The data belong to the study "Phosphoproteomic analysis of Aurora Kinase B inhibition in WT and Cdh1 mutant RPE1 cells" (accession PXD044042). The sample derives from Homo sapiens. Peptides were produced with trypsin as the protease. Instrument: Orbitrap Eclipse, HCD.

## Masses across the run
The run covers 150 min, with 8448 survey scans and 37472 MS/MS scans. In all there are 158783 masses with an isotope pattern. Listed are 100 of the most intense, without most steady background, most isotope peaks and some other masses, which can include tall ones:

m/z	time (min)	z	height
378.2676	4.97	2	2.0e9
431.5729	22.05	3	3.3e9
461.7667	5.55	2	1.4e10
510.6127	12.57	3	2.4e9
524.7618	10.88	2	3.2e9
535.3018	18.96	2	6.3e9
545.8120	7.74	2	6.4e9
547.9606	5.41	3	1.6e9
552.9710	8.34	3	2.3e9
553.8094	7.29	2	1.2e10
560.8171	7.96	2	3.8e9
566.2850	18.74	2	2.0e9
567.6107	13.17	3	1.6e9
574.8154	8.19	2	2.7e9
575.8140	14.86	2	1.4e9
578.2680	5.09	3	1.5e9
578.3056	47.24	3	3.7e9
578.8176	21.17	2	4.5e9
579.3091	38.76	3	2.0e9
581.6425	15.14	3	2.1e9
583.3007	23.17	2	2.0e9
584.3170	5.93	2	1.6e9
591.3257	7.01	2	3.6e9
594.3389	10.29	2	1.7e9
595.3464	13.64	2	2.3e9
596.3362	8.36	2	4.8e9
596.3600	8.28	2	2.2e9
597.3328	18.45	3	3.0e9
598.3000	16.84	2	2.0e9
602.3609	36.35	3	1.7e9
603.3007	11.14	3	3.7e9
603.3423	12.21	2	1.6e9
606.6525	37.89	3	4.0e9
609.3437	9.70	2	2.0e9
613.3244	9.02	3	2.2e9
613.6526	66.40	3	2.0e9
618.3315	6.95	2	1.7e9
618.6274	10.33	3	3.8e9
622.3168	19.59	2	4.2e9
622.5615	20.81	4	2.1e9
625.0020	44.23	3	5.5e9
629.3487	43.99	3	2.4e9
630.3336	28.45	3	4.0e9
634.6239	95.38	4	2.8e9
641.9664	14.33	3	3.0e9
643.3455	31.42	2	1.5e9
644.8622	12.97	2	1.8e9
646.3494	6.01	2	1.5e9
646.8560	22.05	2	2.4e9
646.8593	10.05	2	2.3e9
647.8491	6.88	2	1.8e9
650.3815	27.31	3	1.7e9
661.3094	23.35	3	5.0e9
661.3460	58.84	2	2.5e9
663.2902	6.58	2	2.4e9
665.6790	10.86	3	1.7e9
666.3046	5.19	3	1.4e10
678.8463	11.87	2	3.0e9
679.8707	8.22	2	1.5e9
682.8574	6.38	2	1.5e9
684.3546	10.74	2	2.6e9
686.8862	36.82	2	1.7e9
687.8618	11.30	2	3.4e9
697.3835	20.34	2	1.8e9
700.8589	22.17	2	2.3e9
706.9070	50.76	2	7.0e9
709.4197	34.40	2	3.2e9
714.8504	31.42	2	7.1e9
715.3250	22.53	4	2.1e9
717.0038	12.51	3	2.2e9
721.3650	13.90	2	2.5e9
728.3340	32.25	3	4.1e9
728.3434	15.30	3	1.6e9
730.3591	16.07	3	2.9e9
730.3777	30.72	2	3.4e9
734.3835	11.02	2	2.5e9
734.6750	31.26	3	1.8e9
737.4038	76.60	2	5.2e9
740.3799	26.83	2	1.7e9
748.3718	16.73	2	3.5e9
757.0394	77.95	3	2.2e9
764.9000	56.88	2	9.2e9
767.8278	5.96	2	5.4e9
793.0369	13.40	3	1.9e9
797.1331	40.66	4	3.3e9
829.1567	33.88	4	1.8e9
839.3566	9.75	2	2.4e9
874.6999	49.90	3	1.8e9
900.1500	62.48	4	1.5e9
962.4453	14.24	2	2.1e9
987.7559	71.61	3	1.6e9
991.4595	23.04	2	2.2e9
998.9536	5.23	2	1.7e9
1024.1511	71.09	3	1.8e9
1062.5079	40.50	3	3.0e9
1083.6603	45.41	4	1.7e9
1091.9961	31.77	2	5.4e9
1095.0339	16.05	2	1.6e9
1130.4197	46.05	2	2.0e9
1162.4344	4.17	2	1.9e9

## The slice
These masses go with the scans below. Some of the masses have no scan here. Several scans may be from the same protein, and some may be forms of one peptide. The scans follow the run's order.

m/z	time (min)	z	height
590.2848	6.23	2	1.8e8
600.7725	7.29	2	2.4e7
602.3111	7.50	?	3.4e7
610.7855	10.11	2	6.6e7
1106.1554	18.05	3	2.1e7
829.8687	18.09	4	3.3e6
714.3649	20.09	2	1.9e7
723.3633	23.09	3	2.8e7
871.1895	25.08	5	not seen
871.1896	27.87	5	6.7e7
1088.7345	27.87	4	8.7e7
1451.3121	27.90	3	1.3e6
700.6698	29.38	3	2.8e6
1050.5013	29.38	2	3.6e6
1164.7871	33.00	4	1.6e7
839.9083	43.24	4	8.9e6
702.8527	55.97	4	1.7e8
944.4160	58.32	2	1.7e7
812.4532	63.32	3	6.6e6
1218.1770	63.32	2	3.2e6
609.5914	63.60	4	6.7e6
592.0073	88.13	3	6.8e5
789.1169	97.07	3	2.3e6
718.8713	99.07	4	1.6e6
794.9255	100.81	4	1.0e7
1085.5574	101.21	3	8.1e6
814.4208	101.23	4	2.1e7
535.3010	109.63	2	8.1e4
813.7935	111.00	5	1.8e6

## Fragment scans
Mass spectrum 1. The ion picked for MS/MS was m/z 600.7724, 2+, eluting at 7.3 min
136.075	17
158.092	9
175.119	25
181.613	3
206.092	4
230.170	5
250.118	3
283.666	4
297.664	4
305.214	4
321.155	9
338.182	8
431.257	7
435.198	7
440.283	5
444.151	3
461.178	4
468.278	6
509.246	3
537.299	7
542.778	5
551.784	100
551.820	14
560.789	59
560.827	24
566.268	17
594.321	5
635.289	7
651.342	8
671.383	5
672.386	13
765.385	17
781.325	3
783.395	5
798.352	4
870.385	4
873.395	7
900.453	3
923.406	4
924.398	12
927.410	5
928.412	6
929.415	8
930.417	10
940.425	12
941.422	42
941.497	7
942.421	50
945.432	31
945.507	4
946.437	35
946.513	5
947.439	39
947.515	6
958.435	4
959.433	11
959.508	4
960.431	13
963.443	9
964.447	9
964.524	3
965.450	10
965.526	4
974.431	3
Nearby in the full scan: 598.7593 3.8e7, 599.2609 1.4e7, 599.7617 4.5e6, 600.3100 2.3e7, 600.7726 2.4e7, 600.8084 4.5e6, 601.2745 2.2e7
Candidates, best first: {"(tmtpro)-YS(ph)GGNYR": "95%"}
Protein: RNA-binding protein 3 (RBM3, P98179)
Peaks accounted for: 175.119 y_1 +R, 338.182 y_2 +Y, 509.246 y_4 +GN, 566.268 y_5 +G, 468.278 b_1 +(tmtpro)-Y, 158.092 y_1-NH3, 321.155 y_2-NH3, 435.198 y_3-NH3, 635.289 y_6-H3PO4, 537.299 b_2-H3PO4, 594.321 b_3-H3PO4, 651.342 b_4-H3PO4, 765.385 b_5-H3PO4, 440.283 a_1, 551.784 prec-H3PO4++, 136.075 Y immonium, 305.214 whole tag

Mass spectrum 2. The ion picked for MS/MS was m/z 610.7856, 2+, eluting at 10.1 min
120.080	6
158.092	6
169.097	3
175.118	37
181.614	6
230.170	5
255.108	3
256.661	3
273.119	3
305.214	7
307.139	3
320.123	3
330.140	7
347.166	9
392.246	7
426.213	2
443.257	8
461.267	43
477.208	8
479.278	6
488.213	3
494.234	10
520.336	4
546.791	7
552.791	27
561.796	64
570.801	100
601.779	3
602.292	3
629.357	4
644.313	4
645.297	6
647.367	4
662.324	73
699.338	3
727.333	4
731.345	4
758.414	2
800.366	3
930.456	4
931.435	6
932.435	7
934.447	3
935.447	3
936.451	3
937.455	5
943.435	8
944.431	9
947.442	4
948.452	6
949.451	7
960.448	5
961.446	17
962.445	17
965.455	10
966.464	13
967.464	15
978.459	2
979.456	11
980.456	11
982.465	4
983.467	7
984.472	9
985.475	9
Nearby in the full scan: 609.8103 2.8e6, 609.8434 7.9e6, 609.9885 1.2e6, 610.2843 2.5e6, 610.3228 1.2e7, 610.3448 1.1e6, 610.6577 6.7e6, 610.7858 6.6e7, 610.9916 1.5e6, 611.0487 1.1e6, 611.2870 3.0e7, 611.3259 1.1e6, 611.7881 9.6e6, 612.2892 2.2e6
Candidates, best first: {"(tmtpro)-SS(ph)PAFGDR": "99%"}
Protein: Delta-aminolevulinic acid dehydratase (ALAD, P13716)
Peaks accounted for: 175.118 y_1 +R, 347.166 y_3 +GD, 494.234 y_4 +F, 662.324 y_6 +PA, 392.246 b_1 +(tmtpro)-S, 727.333 b_4 +S(ph)PA, 158.092 y_1-NH3, 273.119 y_2-NH3, 330.140 y_3-NH3, 477.208 y_4-NH3, 644.313 y_6-H2O, 645.297 y_6-NH3, 731.345 y_7-H3PO4, 461.267 b_2-H3PO4, 629.357 b_4-H3PO4, 699.338 a_4, 561.796 prec-H3PO4++, 601.779 prec-H2O++, 169.097 internal-PA, 320.123 internal-FGD, 488.213 internal-PAFGD, 120.080 F immonium, 305.214 whole tag

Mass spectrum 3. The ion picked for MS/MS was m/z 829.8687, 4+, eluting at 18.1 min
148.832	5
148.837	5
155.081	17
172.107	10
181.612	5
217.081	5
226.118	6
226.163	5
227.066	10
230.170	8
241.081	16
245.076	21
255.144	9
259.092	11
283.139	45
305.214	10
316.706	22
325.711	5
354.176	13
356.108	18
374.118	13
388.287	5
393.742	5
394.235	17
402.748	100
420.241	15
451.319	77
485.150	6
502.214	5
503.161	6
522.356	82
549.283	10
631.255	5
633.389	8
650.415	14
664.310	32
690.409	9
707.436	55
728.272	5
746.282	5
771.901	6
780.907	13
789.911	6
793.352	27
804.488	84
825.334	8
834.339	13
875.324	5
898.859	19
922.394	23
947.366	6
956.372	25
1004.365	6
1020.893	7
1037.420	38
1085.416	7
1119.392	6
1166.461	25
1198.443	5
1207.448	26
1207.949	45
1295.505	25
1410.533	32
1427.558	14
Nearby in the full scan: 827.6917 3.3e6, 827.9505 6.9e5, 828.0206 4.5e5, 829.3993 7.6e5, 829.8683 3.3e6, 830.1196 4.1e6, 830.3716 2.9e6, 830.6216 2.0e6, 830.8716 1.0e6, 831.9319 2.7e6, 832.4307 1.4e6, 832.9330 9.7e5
Candidates, best first: {"DEDEEDEEDK(tmtpro)EEDEEEDVPGQAK(tmtpro)": "98%"}
Protein: Calreticulin (CALR, P27797)
Peaks accounted for: 451.319 y_1 +K(tmtpro), 226.163 y_1++, 522.356 y_2 +A, 650.415 y_3 +Q, 325.711 y_3++, 707.436 y_4 +G, 804.488 y_5 +P, 402.748 y_5++, 245.076 b_2 +DE, 834.339 b_11++, 898.859 b_12++ +E, 956.372 b_13++ +D, 1020.893 b_14++ +E, 1085.416 b_15++ +E, 1207.448 b_17++ +ED, 633.389 y_3-NH3, 690.409 y_4-NH3, 394.235 y_5-NH3++, 227.066 b_2-H2O, 825.334 b_11-H2O++, 947.366 b_13-H2O++, 1198.443 b_17-H2O++, 217.081 a_2, 155.081 internal-PG, 241.081 internal-EE-H2O, 259.092 internal-EE, 283.139 internal-PGQ, 354.176 internal-PGQA, 356.108 internal-EDE-H2O, 374.118 internal-EDE, 503.161 internal-EDEE, 305.214 whole tag, 1207.949 b_17++ iso1

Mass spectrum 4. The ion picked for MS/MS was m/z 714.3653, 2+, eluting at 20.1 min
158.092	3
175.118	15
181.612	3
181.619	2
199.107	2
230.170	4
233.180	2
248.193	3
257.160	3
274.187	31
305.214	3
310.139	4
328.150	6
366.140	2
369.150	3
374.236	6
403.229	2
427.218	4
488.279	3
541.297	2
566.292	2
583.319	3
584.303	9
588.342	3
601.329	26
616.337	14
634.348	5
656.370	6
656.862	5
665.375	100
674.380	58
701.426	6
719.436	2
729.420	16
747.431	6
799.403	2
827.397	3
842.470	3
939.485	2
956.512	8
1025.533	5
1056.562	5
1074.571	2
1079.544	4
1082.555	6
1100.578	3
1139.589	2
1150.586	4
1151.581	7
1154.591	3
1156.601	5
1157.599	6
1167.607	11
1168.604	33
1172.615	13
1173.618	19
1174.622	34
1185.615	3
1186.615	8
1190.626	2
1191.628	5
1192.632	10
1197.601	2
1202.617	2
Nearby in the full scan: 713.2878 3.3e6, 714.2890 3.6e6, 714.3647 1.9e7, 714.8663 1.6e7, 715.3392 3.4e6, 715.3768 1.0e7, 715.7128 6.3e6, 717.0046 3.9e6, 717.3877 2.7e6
Candidates, best first: {"(tmtpro)-S(ph)NQIPTEVR": "99%"}
Protein: FUN14 domain-containing protein 2 (FUNDC2, Q9BWH2)
Peaks accounted for: 175.118 y_1 +R, 274.187 y_2 +V, 403.229 y_3 +E, 601.329 y_5 +PT, 842.470 y_7 +QI, 956.512 y_8 +N, 827.397 b_4, 158.092 y_1-NH3, 257.160 y_2-NH3, 583.319 y_5-H2O, 584.303 y_5-NH3, 939.485 y_8-NH3, 488.279 b_2-H3PO4, 616.337 b_3-H3PO4, 729.420 b_4-H3PO4, 1056.562 b_7-H3PO4, 799.403 a_4, 665.375 prec-H3PO4++, 199.107 internal-PT, 310.139 internal-PTE-H2O, 328.150 internal-PTE, 427.218 internal-PTEV, 305.214 whole tag

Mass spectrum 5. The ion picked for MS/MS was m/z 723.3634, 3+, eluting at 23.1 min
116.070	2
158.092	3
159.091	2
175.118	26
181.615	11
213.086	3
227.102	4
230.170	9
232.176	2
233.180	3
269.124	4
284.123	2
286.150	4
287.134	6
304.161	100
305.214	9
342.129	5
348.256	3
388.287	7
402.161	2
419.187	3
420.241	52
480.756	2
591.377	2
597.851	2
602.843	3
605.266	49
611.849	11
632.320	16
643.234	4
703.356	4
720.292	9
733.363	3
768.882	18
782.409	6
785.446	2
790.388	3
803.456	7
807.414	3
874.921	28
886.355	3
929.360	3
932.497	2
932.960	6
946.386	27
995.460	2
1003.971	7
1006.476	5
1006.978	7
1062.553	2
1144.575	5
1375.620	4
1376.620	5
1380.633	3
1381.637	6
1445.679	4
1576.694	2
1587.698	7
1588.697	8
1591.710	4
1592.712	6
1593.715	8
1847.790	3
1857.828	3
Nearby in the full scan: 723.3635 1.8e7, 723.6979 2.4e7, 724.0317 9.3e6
Candidates, best first: {"(tmtpro)-DPDASK(tmtpro)PEDWDER": "99%"}
Protein: Calreticulin (CALR, P27797)
Peaks accounted for: 175.118 y_1 +R, 304.161 y_2 +E, 419.187 y_3 +D, 605.266 y_4 +W, 720.292 y_5 +D, 946.386 y_7 +PE, 733.363 y_9++ +SK(tmtpro), 768.882 y_10++ +A, 874.921 y_12++ +PD, 420.241 b_1 +(tmtpro)-D, 632.320 b_3 +PD, 703.356 b_4 +A, 790.388 b_5 +S, 611.849 b_6++ +K(tmtpro), 782.409 b_9++ +PED, 932.960 b_11++ +WD, 158.092 y_1-NH3, 286.150 y_2-H2O, 287.134 y_2-NH3, 402.161 y_3-NH3, 929.360 y_7-NH3, 602.843 b_6-H2O++, 213.086 internal-PD, 227.102 internal-PE, 284.123 internal-PDA, 342.129 internal-PED, 591.377 internal-ASK(tmtpro), 643.234 internal-PEDWD, 803.456 internal-PDASK(tmtpro), 159.091 W immonium, 305.214 whole tag

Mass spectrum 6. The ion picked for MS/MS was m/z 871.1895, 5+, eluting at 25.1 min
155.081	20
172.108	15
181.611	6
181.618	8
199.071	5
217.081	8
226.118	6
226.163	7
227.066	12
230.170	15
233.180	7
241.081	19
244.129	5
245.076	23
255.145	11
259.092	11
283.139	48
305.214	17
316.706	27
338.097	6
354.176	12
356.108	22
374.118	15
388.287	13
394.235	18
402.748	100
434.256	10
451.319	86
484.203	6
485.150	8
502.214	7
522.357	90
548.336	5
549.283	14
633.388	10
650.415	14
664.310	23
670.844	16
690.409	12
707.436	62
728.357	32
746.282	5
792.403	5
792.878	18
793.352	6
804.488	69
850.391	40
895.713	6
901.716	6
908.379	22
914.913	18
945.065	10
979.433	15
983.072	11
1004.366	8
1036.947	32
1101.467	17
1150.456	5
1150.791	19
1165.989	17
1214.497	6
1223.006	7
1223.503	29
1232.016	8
Compared with scan 3, this peptide measures about 1035.47 Da heavier. Recurring here: scan 3's y_1, y_1++, y_2, y_3, y_4, y_5 and y_5++.
Candidates, best first: {"EDDEDK(tmtpro)DEDEEDEEDK(tmtpro)EEDEEEDVPGQAK(tmtpro)": "90%"}
Protein: Calreticulin (CALR, P27797)
Peaks accounted for: 451.319 y_1 +K(tmtpro), 226.163 y_1++, 522.357 y_2 +A, 650.415 y_3 +Q, 707.436 y_4 +G, 804.488 y_5 +P, 402.748 y_5++, 245.076 b_2 +ED, 901.716 b_17+++, 983.072 b_19+++ +ED, 1150.456 b_23+++, 633.388 y_3-NH3, 690.409 y_4-NH3, 394.235 y_5-NH3++, 227.066 b_2-H2O, 217.081 a_2, 155.081 internal-PG, 241.081 internal-EE-H2O, 259.092 internal-EE, 283.139 internal-PGQ, 354.176 internal-PGQA, 356.108 internal-EDE-H2O, 374.118 internal-EDE, 548.336 internal-DK(tmtpro), 792.403 internal-DEDK(tmtpro), 305.214 whole tag, 1150.791 b_23+++ iso1

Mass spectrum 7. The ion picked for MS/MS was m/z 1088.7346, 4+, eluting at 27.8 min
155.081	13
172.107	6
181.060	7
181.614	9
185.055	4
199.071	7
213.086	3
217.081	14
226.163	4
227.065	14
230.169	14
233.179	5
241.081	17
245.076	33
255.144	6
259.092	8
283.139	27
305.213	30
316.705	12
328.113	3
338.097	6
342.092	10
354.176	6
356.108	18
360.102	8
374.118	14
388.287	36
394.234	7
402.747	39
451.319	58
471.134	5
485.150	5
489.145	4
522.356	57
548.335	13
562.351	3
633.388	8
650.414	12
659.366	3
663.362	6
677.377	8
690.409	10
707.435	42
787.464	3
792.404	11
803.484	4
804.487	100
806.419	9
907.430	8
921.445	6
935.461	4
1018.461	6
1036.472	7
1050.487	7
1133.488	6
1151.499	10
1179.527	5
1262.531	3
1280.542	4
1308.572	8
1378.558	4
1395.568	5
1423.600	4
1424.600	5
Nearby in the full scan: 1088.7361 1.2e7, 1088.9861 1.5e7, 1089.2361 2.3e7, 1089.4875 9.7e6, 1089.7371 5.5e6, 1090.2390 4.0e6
Same neutral mass as scan 6, in a different charge state, but 3 min later. Recurring here: that scan's b_2, y_1, y_1++, y_2, y_3, y_4, y_5 and y_5++.
Candidates, best first: {"EDDEDK(tmtpro)DEDEEDEEDK(tmtpro)EEDEEEDVPGQAK(tmtpro)": "90%"}
Protein: Calreticulin (CALR, P27797)
Peaks accounted for: 451.319 y_1 +K(tmtpro), 226.163 y_1++, 522.356 y_2 +A, 650.414 y_3 +Q, 707.435 y_4 +G, 804.487 y_5 +P, 402.747 y_5++, 245.076 b_2 +ED, 360.102 b_3 +D, 489.145 b_4 +E, 1036.472 b_6 +DK(tmtpro), 1151.499 b_7 +D, 1280.542 b_8 +E, 1395.568 b_9 +D, 633.388 y_3-NH3, 690.409 y_4-NH3, 787.464 y_5-NH3, 394.234 y_5-NH3++, 227.065 b_2-H2O, 342.092 b_3-H2O, 471.134 b_4-H2O, 1018.461 b_6-H2O, 1133.488 b_7-H2O, 1262.531 b_8-H2O, 217.081 a_2, 155.081 internal-PG, 241.081 internal-EE-H2O, 259.092 internal-EE, 283.139 internal-PGQ, 354.176 internal-PGQA, 356.108 internal-EDE-H2O, 374.118 internal-EDE, 548.335 internal-DK(tmtpro), 562.351 internal-K(tmtpro)E, 659.366 internal-EDK(tmtpro)-H2O, 663.362 internal-DK(tmtpro)D, 677.377 internal-EDK(tmtpro), 792.404 internal-DEDK(tmtpro), 806.419 internal-EEDK(tmtpro), 305.213 whole tag

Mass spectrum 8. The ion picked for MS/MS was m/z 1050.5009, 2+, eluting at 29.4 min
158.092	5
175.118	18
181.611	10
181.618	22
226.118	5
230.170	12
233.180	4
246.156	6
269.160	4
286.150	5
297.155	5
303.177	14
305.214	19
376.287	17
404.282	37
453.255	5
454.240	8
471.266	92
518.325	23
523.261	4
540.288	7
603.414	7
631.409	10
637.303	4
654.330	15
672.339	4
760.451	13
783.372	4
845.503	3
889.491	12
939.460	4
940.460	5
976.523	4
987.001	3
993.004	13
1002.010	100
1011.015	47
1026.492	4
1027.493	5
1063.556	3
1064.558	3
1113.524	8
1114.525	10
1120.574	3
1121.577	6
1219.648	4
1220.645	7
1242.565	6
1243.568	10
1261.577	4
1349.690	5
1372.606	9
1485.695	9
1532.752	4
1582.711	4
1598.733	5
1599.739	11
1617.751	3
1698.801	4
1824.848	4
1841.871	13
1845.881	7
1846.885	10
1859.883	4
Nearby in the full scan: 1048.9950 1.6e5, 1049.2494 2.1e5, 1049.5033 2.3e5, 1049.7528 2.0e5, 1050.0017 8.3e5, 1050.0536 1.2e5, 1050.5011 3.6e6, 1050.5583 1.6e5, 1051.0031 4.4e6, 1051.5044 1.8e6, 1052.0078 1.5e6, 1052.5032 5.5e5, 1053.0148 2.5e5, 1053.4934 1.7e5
Candidates, best first: {"(tmtpro)-VNLEESSGVENS(ph)PAGAR": "99%"}
Protein: Sec1 family domain-containing protein 1 (SCFD1, Q8WVM8)
Peaks accounted for: 175.118 y_1 +R, 246.156 y_2 +A, 303.177 y_3 +G, 471.266 y_5 +PA, 404.282 b_1 +(tmtpro)-V, 518.325 b_2 +N, 631.409 b_3 +L, 760.451 b_4 +E, 889.491 b_5 +E, 976.523 b_6 +S, 1063.556 b_7 +S, 1120.574 b_8 +G, 1219.648 b_9 +V, 158.092 y_1-NH3, 286.150 y_3-NH3, 454.240 y_5-NH3, 540.288 y_6-H3PO4, 654.330 y_7-H3PO4, 783.372 y_8-H3PO4, 939.460 y_10-H3PO4, 1026.492 y_11-H3PO4, 1113.524 y_12-H3PO4, 1242.565 y_13-H3PO4, 1598.733 y_16-H3PO4, 376.287 a_1, 603.414 a_3, 226.118 internal-PAG, 297.155 internal-PAGA, 305.214 whole tag, 940.460 y_10-H3PO4 iso1, 1027.493 y_11-H3PO4 iso1, 1064.558 b_7 iso1, 1114.525 y_12-H3PO4 iso1

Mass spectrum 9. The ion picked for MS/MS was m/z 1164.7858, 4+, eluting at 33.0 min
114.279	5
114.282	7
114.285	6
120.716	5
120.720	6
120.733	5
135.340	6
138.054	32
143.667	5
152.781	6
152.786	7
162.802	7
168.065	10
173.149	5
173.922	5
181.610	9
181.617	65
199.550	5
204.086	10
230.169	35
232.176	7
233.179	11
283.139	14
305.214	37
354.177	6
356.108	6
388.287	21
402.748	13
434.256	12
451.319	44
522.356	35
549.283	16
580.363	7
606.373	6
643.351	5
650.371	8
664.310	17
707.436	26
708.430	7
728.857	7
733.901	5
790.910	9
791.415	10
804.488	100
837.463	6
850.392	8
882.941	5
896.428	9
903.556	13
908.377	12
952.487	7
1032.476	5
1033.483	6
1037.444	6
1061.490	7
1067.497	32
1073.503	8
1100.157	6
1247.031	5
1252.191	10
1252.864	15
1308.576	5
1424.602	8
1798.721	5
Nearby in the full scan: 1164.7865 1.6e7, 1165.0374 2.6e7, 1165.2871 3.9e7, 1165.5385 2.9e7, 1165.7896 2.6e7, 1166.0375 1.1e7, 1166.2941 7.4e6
Compared with scan 6, this peptide measures about 304.20 Da heavier. Recurring here: scan 6's y_1, y_2, y_4, y_5 and y_5++. Shifted by that mass: scan 6's b_2 to 549.283.
Candidates, best first: {"(tmtpro)-EDDEDK(tmtpro)DEDEEDEEDK(tmtpro)EEDEEEDVPGQAK(tmtpro)": "90%"}
Protein: Calreticulin (CALR, P27797)
Peaks accounted for: 451.319 y_1 +K(tmtpro), 522.356 y_2 +A, 707.436 y_4 +GQ, 804.488 y_5 +P, 402.748 y_5++, 903.556 y_6 +V, 434.256 b_1 +(tmtpro)-E, 549.283 b_2 +D, 664.310 b_3 +D, 908.377 b_5 +ED, 850.392 b_9++, 283.139 internal-PGQ, 354.177 internal-PGQA, 305.214 whole tag

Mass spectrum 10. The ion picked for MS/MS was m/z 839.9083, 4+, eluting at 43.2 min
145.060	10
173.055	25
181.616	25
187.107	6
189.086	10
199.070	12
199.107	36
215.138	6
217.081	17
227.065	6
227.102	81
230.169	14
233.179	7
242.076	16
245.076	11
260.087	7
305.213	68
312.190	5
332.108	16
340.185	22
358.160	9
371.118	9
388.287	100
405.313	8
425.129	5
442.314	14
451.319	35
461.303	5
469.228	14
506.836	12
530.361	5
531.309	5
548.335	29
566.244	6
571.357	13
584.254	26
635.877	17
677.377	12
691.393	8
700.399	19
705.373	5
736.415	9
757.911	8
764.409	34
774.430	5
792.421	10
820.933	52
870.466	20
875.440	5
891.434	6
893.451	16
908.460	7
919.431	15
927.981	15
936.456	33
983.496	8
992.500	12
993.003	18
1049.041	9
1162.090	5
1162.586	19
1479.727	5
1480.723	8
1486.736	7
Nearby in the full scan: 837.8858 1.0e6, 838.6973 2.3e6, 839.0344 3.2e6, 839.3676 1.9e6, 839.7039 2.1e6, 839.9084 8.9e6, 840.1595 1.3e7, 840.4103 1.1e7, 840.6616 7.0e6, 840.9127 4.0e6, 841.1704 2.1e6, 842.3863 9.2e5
Candidates, best first: none found

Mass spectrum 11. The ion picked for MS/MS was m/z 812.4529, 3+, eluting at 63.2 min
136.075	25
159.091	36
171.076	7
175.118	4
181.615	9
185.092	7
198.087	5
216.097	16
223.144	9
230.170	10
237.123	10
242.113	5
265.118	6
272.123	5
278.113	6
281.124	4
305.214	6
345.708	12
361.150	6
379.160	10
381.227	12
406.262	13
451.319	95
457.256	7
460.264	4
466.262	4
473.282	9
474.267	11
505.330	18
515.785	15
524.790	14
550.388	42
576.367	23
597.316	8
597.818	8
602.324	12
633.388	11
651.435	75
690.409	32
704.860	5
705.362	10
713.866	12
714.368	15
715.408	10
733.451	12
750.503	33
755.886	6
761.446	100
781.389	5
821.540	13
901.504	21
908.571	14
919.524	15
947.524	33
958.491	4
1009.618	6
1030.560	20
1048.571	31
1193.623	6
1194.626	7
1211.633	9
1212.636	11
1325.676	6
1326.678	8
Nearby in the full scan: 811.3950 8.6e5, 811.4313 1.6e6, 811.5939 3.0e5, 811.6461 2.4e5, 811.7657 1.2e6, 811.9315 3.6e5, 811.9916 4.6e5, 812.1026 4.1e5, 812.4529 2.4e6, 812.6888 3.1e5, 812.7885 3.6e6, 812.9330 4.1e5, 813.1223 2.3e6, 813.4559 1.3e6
Candidates, best first: {"(tmtpro)-TVAGGAWTYNTTSAVTVK(tmtpro)": "99%"}
Protein: Large ribosomal subunit protein eL43 (RPL37A, P61513)
Peaks accounted for: 451.319 y_1 +K(tmtpro), 550.388 y_2 +V, 651.435 y_3 +T, 750.503 y_4 +V, 821.540 y_5 +A, 908.571 y_6 +S, 1009.618 y_7 +T, 406.262 b_1 +(tmtpro)-T, 505.330 b_2 +V, 576.367 b_3 +A, 633.388 b_4 +G, 690.409 b_5 +G, 761.446 b_6 +A, 947.524 b_7 +W, 1048.571 b_8 +T, 1211.633 b_9 +Y, 1325.676 b_10 +N, 1030.560 b_8-H2O, 1193.623 b_9-H2O, 733.451 a_6, 919.524 a_7, 198.087 internal-NT-H2O, 216.097 internal-NT, 237.123 internal-TY-CO, 265.118 internal-TY, 278.113 internal-YN, 361.150 internal-TYN-H2O, 379.160 internal-TYN, 136.075 Y immonium, 159.091 W immonium, 305.214 whole tag, 1194.626 b_9-H2O iso1, 1212.636 b_9 iso1, 1326.678 b_10 iso1

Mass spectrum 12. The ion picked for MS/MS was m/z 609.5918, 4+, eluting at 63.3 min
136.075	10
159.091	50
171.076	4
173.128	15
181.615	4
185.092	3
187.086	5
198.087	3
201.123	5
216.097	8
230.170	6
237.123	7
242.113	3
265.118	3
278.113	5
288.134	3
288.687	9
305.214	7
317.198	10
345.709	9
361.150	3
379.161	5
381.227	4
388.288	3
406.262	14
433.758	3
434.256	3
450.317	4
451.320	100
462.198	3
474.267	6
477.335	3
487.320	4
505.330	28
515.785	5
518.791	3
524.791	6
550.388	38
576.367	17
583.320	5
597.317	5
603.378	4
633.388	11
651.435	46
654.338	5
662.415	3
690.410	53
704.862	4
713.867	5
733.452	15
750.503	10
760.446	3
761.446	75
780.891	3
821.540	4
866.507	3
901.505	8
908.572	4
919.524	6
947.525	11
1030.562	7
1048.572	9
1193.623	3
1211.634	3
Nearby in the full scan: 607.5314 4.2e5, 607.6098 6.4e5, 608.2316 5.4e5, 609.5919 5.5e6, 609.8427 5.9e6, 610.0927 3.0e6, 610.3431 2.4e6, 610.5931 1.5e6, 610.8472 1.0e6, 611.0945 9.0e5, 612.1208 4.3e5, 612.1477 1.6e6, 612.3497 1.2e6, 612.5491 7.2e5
Same neutral mass as scan 11, at another charge and at about the same time. Shared peaks include scan 11's b_8, b_9, y_1, y_2, y_3, y_4, y_5 and y_6.
Candidates, best first: {"(tmtpro)-TVAGGAWTYNTTSAVTVK(tmtpro)": "99%"}
Protein: Large ribosomal subunit protein eL43 (RPL37A, P61513)
Peaks accounted for: 451.320 y_1 +K(tmtpro), 550.388 y_2 +V, 651.435 y_3 +T, 750.503 y_4 +V, 821.540 y_5 +A, 908.572 y_6 +S, 406.262 b_1 +(tmtpro)-T, 505.330 b_2 +V, 576.367 b_3 +A, 633.388 b_4 +G, 690.410 b_5 +G, 761.446 b_6 +A, 947.525 b_7 +W, 1048.572 b_8 +T, 1211.634 b_9 +Y, 487.320 b_2-H2O, 1030.562 b_8-H2O, 1193.623 b_9-H2O, 477.335 a_2, 662.415 a_5, 733.452 a_6, 173.128 internal-VT-CO, 198.087 internal-NT-H2O, 201.123 internal-VT, 216.097 internal-NT, 237.123 internal-TY-CO, 265.118 internal-TY, 278.113 internal-YN, 288.134 internal-WT, 361.150 internal-TYN-H2O, 379.161 internal-TYN, 136.075 Y immonium, 159.091 W immonium, 305.214 whole tag

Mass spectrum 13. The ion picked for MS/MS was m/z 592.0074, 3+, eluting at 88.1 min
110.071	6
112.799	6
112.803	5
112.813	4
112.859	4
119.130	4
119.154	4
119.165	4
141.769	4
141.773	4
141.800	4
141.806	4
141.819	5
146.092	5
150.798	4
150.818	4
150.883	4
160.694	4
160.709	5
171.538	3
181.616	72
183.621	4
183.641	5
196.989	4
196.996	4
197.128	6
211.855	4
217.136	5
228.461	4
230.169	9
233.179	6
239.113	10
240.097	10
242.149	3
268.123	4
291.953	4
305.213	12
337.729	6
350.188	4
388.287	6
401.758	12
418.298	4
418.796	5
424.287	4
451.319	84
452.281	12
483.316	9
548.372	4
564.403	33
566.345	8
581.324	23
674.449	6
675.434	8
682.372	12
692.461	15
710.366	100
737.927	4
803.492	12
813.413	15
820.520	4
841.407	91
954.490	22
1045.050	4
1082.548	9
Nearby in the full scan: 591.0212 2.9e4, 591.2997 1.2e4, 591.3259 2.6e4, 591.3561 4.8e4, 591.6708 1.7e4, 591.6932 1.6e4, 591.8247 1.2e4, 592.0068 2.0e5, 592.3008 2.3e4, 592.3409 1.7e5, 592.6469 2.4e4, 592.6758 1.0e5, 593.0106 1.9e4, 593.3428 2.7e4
Candidates, best first: {"(tmtpro)-FEEMIQQIK(tmtpro)": "99%"}
Protein: T-complex protein 1 subunit epsilon (CCT5, P48643)
Peaks accounted for: 451.319 y_1 +K(tmtpro), 564.403 y_2 +I, 692.461 y_3 +Q, 820.520 y_4 +Q, 452.281 b_1 +(tmtpro)-F, 581.324 b_2 +E, 710.366 b_3 +E, 841.407 b_4 +M, 954.490 b_5 +I, 1082.548 b_6 +Q, 674.449 y_3-H2O, 675.434 y_3-NH3, 803.492 y_4-NH3, 424.287 a_1, 682.372 a_3, 813.413 a_4, 242.149 internal-IQ, 305.213 whole tag

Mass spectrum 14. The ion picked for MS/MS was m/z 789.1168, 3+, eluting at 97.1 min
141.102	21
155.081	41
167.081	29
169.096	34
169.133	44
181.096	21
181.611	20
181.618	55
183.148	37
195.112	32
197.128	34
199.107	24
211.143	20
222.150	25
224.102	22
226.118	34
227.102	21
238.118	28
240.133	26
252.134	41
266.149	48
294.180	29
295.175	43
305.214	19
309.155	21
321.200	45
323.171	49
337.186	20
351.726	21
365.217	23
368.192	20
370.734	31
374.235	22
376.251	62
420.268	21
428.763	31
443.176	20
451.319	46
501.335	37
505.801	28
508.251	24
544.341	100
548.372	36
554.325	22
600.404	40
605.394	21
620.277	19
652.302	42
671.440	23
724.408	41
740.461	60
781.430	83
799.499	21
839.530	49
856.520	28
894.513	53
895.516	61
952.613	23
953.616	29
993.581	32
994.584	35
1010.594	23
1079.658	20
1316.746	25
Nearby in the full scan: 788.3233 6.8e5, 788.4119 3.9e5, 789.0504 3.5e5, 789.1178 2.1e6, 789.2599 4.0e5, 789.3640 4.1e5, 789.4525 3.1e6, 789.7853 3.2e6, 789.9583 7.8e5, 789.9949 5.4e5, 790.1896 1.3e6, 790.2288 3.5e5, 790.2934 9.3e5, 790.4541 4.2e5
Candidates, best first: {"(tmtpro)-APAPVVLGS(ph)PVVLGPPVGQAR": "90%"}
Protein: Zinc finger protein 574 (ZNF574, Q6ZN55)
Peaks accounted for: 724.408 y_7, 781.430 y_8 +G, 894.513 y_9 +L, 993.581 y_10 +V, 376.251 b_1 +(tmtpro)-A, 544.341 b_3 +PA, 740.461 b_5 +PV, 839.530 b_6 +V, 952.613 b_7 +L, 252.134 internal-GPP, 266.149 internal-PAP, 294.180 internal-PPV, 365.217 internal-PAPV, 305.214 whole tag, 895.516 y_9 iso1, 994.584 y_10 iso1

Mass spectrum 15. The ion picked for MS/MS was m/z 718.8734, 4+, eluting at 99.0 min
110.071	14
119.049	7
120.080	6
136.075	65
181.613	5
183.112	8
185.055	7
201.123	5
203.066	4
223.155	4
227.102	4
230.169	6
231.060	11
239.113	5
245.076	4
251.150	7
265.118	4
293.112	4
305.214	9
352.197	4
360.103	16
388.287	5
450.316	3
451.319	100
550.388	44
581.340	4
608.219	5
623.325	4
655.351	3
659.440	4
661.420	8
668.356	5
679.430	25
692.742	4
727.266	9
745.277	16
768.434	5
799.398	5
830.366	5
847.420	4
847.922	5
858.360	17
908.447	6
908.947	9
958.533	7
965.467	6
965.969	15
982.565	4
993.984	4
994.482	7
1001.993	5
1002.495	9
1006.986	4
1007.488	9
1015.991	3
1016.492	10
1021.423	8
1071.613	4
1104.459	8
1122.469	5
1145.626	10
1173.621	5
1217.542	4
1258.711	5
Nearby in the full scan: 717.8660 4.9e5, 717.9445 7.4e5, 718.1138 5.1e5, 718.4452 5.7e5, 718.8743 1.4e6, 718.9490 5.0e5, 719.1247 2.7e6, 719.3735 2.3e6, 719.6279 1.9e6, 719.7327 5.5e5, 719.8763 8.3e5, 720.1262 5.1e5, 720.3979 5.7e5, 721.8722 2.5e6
Candidates, best first: {"DDEFTHLYTLIVRPDNTYEVK(tmtpro)": "99%"}
Protein: Calreticulin (CALR, P27797)
Peaks accounted for: 451.319 y_1 +K(tmtpro), 550.388 y_2 +V, 679.430 y_3 +E, 231.060 b_2 +DD, 360.103 b_3 +E, 608.219 b_5 +FT, 745.277 b_6 +H, 858.360 b_7 +L, 1021.423 b_8 +Y, 1122.469 b_9 +T, 908.447 b_15++, 965.467 b_16++ +N, 1015.991 b_17++ +T, 661.420 y_3-H2O, 727.266 b_6-H2O, 1104.459 b_9-H2O, 1217.542 b_10-H2O, 1006.986 b_17-H2O++, 1007.488 b_17-NH3++, 203.066 a_2, 830.366 a_7, 223.155 internal-HL-CO, 239.113 internal-TH, 245.076 internal-DE, 251.150 internal-HL, 265.118 internal-YT, 293.112 internal-YE, 352.197 internal-THL, 110.071 H immonium, 120.080 F immonium, 136.075 Y immonium, 305.214 whole tag, 908.947 b_15++ iso1

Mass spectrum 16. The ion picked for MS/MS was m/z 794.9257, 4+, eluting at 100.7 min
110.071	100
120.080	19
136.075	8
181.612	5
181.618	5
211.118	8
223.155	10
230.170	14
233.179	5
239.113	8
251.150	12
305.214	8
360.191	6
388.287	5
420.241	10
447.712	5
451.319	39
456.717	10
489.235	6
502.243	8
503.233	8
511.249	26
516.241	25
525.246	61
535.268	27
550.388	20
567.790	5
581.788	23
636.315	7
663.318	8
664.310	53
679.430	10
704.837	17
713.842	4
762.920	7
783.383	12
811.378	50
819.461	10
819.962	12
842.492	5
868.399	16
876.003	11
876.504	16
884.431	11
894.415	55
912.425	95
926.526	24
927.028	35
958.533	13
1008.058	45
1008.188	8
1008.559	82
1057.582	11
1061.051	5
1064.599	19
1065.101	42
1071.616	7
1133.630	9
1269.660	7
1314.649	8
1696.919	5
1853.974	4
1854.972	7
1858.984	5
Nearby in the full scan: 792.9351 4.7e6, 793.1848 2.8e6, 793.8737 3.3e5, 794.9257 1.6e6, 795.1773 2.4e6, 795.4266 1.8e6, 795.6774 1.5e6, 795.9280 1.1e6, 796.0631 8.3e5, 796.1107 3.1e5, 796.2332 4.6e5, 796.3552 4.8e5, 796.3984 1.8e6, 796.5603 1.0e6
Relative to scan 15, the neutral mass is about 304.21 Da heavier. The peaks in common include that scan's y_1, y_2 and y_3. Shifted by that mass: that scan's b_2 to 535.268, b_3 to 664.310, b_5 to 912.425.
Candidates, best first: {"(tmtpro)-DDEFTHLYTLIVRPDNTYEVK(tmtpro)": "99%"}
Protein: Calreticulin (CALR, P27797)
Peaks accounted for: 451.319 y_1 +K(tmtpro), 550.388 y_2 +V, 679.430 y_3 +E, 842.492 y_4 +Y, 1057.582 y_6 +NT, 1269.660 y_8 +PD, 762.920 y_10++ +VR, 819.461 y_11++ +I, 876.003 y_12++ +L, 926.526 y_13++ +T, 1008.058 y_14++ +Y, 1064.599 y_15++ +L, 420.241 b_1 +(tmtpro)-D, 535.268 b_2 +D, 664.310 b_3 +E, 811.378 b_4 +F, 912.425 b_5 +T, 525.246 b_6++ +H, 581.788 b_7++ +L, 663.318 b_8++ +Y, 713.842 b_9++ +T, 894.415 b_5-H2O, 516.241 b_6-H2O++, 704.837 b_9-H2O++, 636.315 a_3, 783.383 a_4, 884.431 a_5, 211.118 internal-TH-CO, 223.155 internal-HL-CO, 239.113 internal-TH, 251.150 internal-HL, 110.071 H immonium, 120.080 F immonium, 136.075 Y immonium, 305.214 whole tag, 819.962 y_11++ iso1, 876.504 y_12++ iso1, 927.028 y_13++ iso1, 1008.559 y_14++ iso1, 1065.101 y_15++ iso1

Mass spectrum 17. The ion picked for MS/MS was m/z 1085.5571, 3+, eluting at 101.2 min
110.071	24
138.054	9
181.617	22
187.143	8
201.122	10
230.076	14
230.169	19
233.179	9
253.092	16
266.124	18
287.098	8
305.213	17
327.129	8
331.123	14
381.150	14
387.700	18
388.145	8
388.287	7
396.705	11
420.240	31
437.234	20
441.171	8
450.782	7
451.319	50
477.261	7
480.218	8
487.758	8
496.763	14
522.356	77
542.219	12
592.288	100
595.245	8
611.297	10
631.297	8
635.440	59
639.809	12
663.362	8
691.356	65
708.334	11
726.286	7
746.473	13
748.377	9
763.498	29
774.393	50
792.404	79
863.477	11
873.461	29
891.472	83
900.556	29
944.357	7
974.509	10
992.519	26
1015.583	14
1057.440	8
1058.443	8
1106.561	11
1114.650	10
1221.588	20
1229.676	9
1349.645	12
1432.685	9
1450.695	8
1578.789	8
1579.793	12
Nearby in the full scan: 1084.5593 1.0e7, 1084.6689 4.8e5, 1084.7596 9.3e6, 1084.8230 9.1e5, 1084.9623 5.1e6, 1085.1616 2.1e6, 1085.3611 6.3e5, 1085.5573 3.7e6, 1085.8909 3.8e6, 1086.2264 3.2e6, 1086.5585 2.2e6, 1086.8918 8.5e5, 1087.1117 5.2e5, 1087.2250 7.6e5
Candidates, best first: {"(tmtpro)-DGDVTVTNDGATILSMMDVDHQIAK(tmtpro)": "99%"}
Protein: T-complex protein 1 subunit epsilon (CCT5, P48643)
Peaks accounted for: 451.319 y_1 +K(tmtpro), 522.356 y_2 +A, 635.440 y_3 +I, 763.498 y_4 +Q, 900.556 y_5 +H, 450.782 y_5++, 1015.583 y_6 +D, 1114.650 y_7 +V, 1229.676 y_8 +D, 1578.789 y_11 +SMM, 420.240 b_1 +(tmtpro)-D, 477.261 b_2 +G, 592.288 b_3 +D, 691.356 b_4 +V, 792.404 b_5 +T, 891.472 b_6 +V, 992.519 b_7 +T, 1106.561 b_8 +N, 1221.588 b_9 +D, 1349.645 b_11 +GA, 1450.695 b_12 +T, 746.473 y_4-NH3, 774.393 b_5-H2O, 873.461 b_6-H2O, 974.509 b_7-H2O, 1432.685 b_12-H2O, 663.362 a_4, 863.477 a_6, 201.122 internal-VT, 230.076 internal-ND, 253.092 internal-DH, 266.124 internal-HQ, 287.098 internal-NDG, 331.123 internal-TND, 381.150 internal-DHQ, 388.145 internal-TNDG, 480.218 internal-VDHQ, 110.071 H immonium, 305.213 whole tag, 1579.793 y_11 iso1

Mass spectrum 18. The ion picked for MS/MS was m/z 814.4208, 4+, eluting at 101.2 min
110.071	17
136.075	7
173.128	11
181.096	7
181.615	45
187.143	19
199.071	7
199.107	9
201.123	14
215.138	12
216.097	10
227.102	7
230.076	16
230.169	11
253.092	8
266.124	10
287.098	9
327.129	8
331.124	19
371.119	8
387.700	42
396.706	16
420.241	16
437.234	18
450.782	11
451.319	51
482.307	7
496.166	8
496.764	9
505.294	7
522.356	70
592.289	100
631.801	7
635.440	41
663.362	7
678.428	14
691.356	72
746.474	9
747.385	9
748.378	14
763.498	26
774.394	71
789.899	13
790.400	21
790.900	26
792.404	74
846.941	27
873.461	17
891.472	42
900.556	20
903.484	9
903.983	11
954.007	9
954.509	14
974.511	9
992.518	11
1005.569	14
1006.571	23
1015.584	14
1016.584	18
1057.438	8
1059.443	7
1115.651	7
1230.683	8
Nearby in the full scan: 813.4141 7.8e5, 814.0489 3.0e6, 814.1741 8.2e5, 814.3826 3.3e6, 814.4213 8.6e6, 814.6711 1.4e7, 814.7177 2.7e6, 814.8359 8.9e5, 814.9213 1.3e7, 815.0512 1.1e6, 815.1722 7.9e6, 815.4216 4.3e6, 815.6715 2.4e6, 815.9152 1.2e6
Same neutral mass as scan 17, in a different charge state and at about the same time. The peaks in common include that scan's b_7, y_1, y_2, y_3, y_4, y_5, y_5++ and y_6.
Candidates, best first: {"(tmtpro)-DGDVTVTNDGATILSMMDVDHQIAK(tmtpro)": "99%"}
Protein: T-complex protein 1 subunit epsilon (CCT5, P48643)
Peaks accounted for: 451.319 y_1 +K(tmtpro), 522.356 y_2 +A, 635.440 y_3 +I, 763.498 y_4 +Q, 900.556 y_5 +H, 450.782 y_5++, 1015.584 y_6 +D, 789.899 y_11++, 420.241 b_1 +(tmtpro)-D, 592.289 b_3 +GD, 691.356 b_4 +V, 792.404 b_5 +T, 891.472 b_6 +V, 992.518 b_7 +T, 746.474 y_4-NH3, 774.394 b_5-H2O, 873.461 b_6-H2O, 974.511 b_7-H2O, 663.362 a_4, 173.128 internal-VT-CO, 187.143 internal-TI-CO, 201.123 internal-VT, 215.138 internal-TI, 216.097 internal-TN, 230.076 internal-ND, 253.092 internal-DH, 266.124 internal-HQ, 287.098 internal-NDG, 331.124 internal-TND, 110.071 H immonium, 790.400 y_11++ iso1, 790.900 y_11++ iso2

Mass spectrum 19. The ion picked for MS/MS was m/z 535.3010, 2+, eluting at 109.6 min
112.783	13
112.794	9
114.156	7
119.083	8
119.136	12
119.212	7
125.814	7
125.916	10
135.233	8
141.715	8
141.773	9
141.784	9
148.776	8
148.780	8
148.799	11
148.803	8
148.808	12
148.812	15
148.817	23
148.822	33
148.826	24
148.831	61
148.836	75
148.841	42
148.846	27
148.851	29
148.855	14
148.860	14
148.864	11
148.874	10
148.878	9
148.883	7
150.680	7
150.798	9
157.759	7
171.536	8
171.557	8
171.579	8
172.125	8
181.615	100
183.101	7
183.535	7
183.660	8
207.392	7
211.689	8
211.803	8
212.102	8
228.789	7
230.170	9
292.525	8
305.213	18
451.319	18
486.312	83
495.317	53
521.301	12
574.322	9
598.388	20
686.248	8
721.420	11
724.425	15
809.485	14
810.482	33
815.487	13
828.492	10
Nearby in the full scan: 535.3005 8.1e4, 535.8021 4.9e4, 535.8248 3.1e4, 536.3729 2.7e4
Candidates, best first: no confident match

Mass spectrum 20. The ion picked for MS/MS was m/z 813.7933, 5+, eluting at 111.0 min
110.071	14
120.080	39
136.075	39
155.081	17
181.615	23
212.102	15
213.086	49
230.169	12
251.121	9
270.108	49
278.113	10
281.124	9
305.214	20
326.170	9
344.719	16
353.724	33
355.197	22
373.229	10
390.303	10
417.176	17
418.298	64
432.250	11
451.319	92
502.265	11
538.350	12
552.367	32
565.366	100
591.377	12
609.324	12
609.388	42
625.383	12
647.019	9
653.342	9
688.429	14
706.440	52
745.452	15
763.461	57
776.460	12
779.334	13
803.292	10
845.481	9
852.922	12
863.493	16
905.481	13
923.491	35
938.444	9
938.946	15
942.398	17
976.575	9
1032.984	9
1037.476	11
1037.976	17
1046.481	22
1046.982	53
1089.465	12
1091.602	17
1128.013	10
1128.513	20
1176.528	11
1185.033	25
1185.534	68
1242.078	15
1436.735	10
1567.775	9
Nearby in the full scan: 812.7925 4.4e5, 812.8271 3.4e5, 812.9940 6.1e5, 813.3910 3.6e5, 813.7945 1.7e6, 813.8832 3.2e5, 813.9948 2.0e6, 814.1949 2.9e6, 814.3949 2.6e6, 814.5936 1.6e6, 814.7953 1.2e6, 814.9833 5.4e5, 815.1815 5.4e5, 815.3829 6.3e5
Candidates, best first: {"(tmtpro)-LFPNSLDQTDMHGDSEYNIMFGPDIC(cam)GPGTK(tmtpro)": "99%"}
Protein: Calreticulin (CALR, P27797)
Peaks accounted for: 451.319 y_1 +K(tmtpro), 552.367 y_2 +T, 609.388 y_3 +G, 706.440 y_4 +P, 353.724 y_4++, 763.461 y_5 +G, 923.491 y_6 +C(cam), 653.342 y_10++, 418.298 b_1 +(tmtpro)-L, 565.366 b_2 +F, 776.460 b_4 +PN, 863.493 b_5 +S, 976.575 b_6 +L, 1091.602 b_7 +D, 938.444 b_14++, 1046.481 b_16++ +SE, 1128.013 b_17++ +Y, 1185.033 b_18++ +N, 591.377 y_3-H2O, 688.429 y_4-H2O, 344.719 y_4-H2O++, 745.452 y_5-H2O, 373.229 y_5-H2O++, 905.481 y_6-H2O, 845.481 b_5-H2O, 1037.476 b_16-H2O++, 1037.976 b_16-NH3++, 1176.528 b_18-NH3++, 390.303 a_1, 155.081 internal-GP, 212.102 internal-PN, 213.086 internal-PD, 270.108 internal-GPD, 278.113 internal-YN, 326.170 internal-PDI, 417.176 internal-FGPD, 110.071 H immonium, 120.080 F immonium, 136.075 Y immonium, 305.214 whole tag, 938.946 b_14++ iso1, 1046.982 b_16++ iso1, 1128.513 b_17++ iso1, 1185.534 b_18++ iso1

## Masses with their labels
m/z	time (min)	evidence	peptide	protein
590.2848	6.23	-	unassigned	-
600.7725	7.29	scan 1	(tmtpro)-YS(ph)GGNYR	RBM3
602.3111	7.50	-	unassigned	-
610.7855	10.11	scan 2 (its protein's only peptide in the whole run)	(tmtpro)-SS(ph)PAFGDR	ALAD (rests on one peptide)
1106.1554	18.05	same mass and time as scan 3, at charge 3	DEDEEDEEDK(tmtpro)EEDEEEDVPGQAK(tmtpro)	CALR
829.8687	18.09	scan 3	DEDEEDEEDK(tmtpro)EEDEEEDVPGQAK(tmtpro)	CALR
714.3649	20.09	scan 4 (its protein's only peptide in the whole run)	(tmtpro)-S(ph)NQIPTEVR	FUNDC2 (rests on one peptide)
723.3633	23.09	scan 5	(tmtpro)-DPDASK(tmtpro)PEDWDER	CALR
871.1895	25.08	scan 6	EDDEDK(tmtpro)DEDEEDEEDK(tmtpro)EEDEEEDVPGQAK(tmtpro)	CALR
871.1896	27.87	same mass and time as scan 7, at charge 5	EDDEDK(tmtpro)DEDEEDEEDK(tmtpro)EEDEEEDVPGQAK(tmtpro)	CALR
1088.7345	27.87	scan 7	EDDEDK(tmtpro)DEDEEDEEDK(tmtpro)EEDEEEDVPGQAK(tmtpro)	CALR
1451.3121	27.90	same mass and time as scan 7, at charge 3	EDDEDK(tmtpro)DEDEEDEEDK(tmtpro)EEDEEEDVPGQAK(tmtpro)	CALR
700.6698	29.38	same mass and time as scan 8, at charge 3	(tmtpro)-VNLEESSGVENS(ph)PAGAR	SCFD1
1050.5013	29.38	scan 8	(tmtpro)-VNLEESSGVENS(ph)PAGAR	SCFD1
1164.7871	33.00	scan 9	(tmtpro)-EDDEDK(tmtpro)DEDEEDEEDK(tmtpro)EEDEEEDVPGQAK(tmtpro)	CALR
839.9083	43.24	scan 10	unassigned	-
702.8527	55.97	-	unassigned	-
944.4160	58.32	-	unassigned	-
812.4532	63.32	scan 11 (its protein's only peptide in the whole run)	(tmtpro)-TVAGGAWTYNTTSAVTVK(tmtpro)	RPL37A (rests on one peptide)
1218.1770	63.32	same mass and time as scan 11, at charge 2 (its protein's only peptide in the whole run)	(tmtpro)-TVAGGAWTYNTTSAVTVK(tmtpro)	RPL37A (rests on one peptide)
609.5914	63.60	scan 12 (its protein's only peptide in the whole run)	(tmtpro)-TVAGGAWTYNTTSAVTVK(tmtpro)	RPL37A (rests on one peptide)
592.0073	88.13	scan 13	(tmtpro)-FEEMIQQIK(tmtpro)	CCT5
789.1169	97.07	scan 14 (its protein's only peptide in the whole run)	(tmtpro)-APAPVVLGS(ph)PVVLGPPVGQAR	ZNF574 (rests on one peptide)
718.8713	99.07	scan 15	DDEFTHLYTLIVRPDNTYEVK(tmtpro)	CALR
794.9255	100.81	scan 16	(tmtpro)-DDEFTHLYTLIVRPDNTYEVK(tmtpro)	CALR
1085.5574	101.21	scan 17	(tmtpro)-DGDVTVTNDGATILSMMDVDHQIAK(tmtpro)	CCT5
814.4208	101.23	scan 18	(tmtpro)-DGDVTVTNDGATILSMMDVDHQIAK(tmtpro)	CCT5
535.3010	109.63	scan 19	unassigned	-
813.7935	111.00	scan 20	(tmtpro)-LFPNSLDQTDMHGDSEYNIMFGPDIC(cam)GPGTK(tmtpro)	CALR

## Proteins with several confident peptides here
- Scans 3, 5, 6, 7, 9, 15, 16 and 20: 5 peptides of Calreticulin (CALR, P27797). These scans cover residues 112-142, 165-185, 210-222 and 386-414 of its 417 residues.
- Scans 13, 17 and 18: 2 peptides of T-complex protein 1 subunit epsilon (CCT5, P48643). These scans cover residues 65-89 and 285-293 of its 541 residues.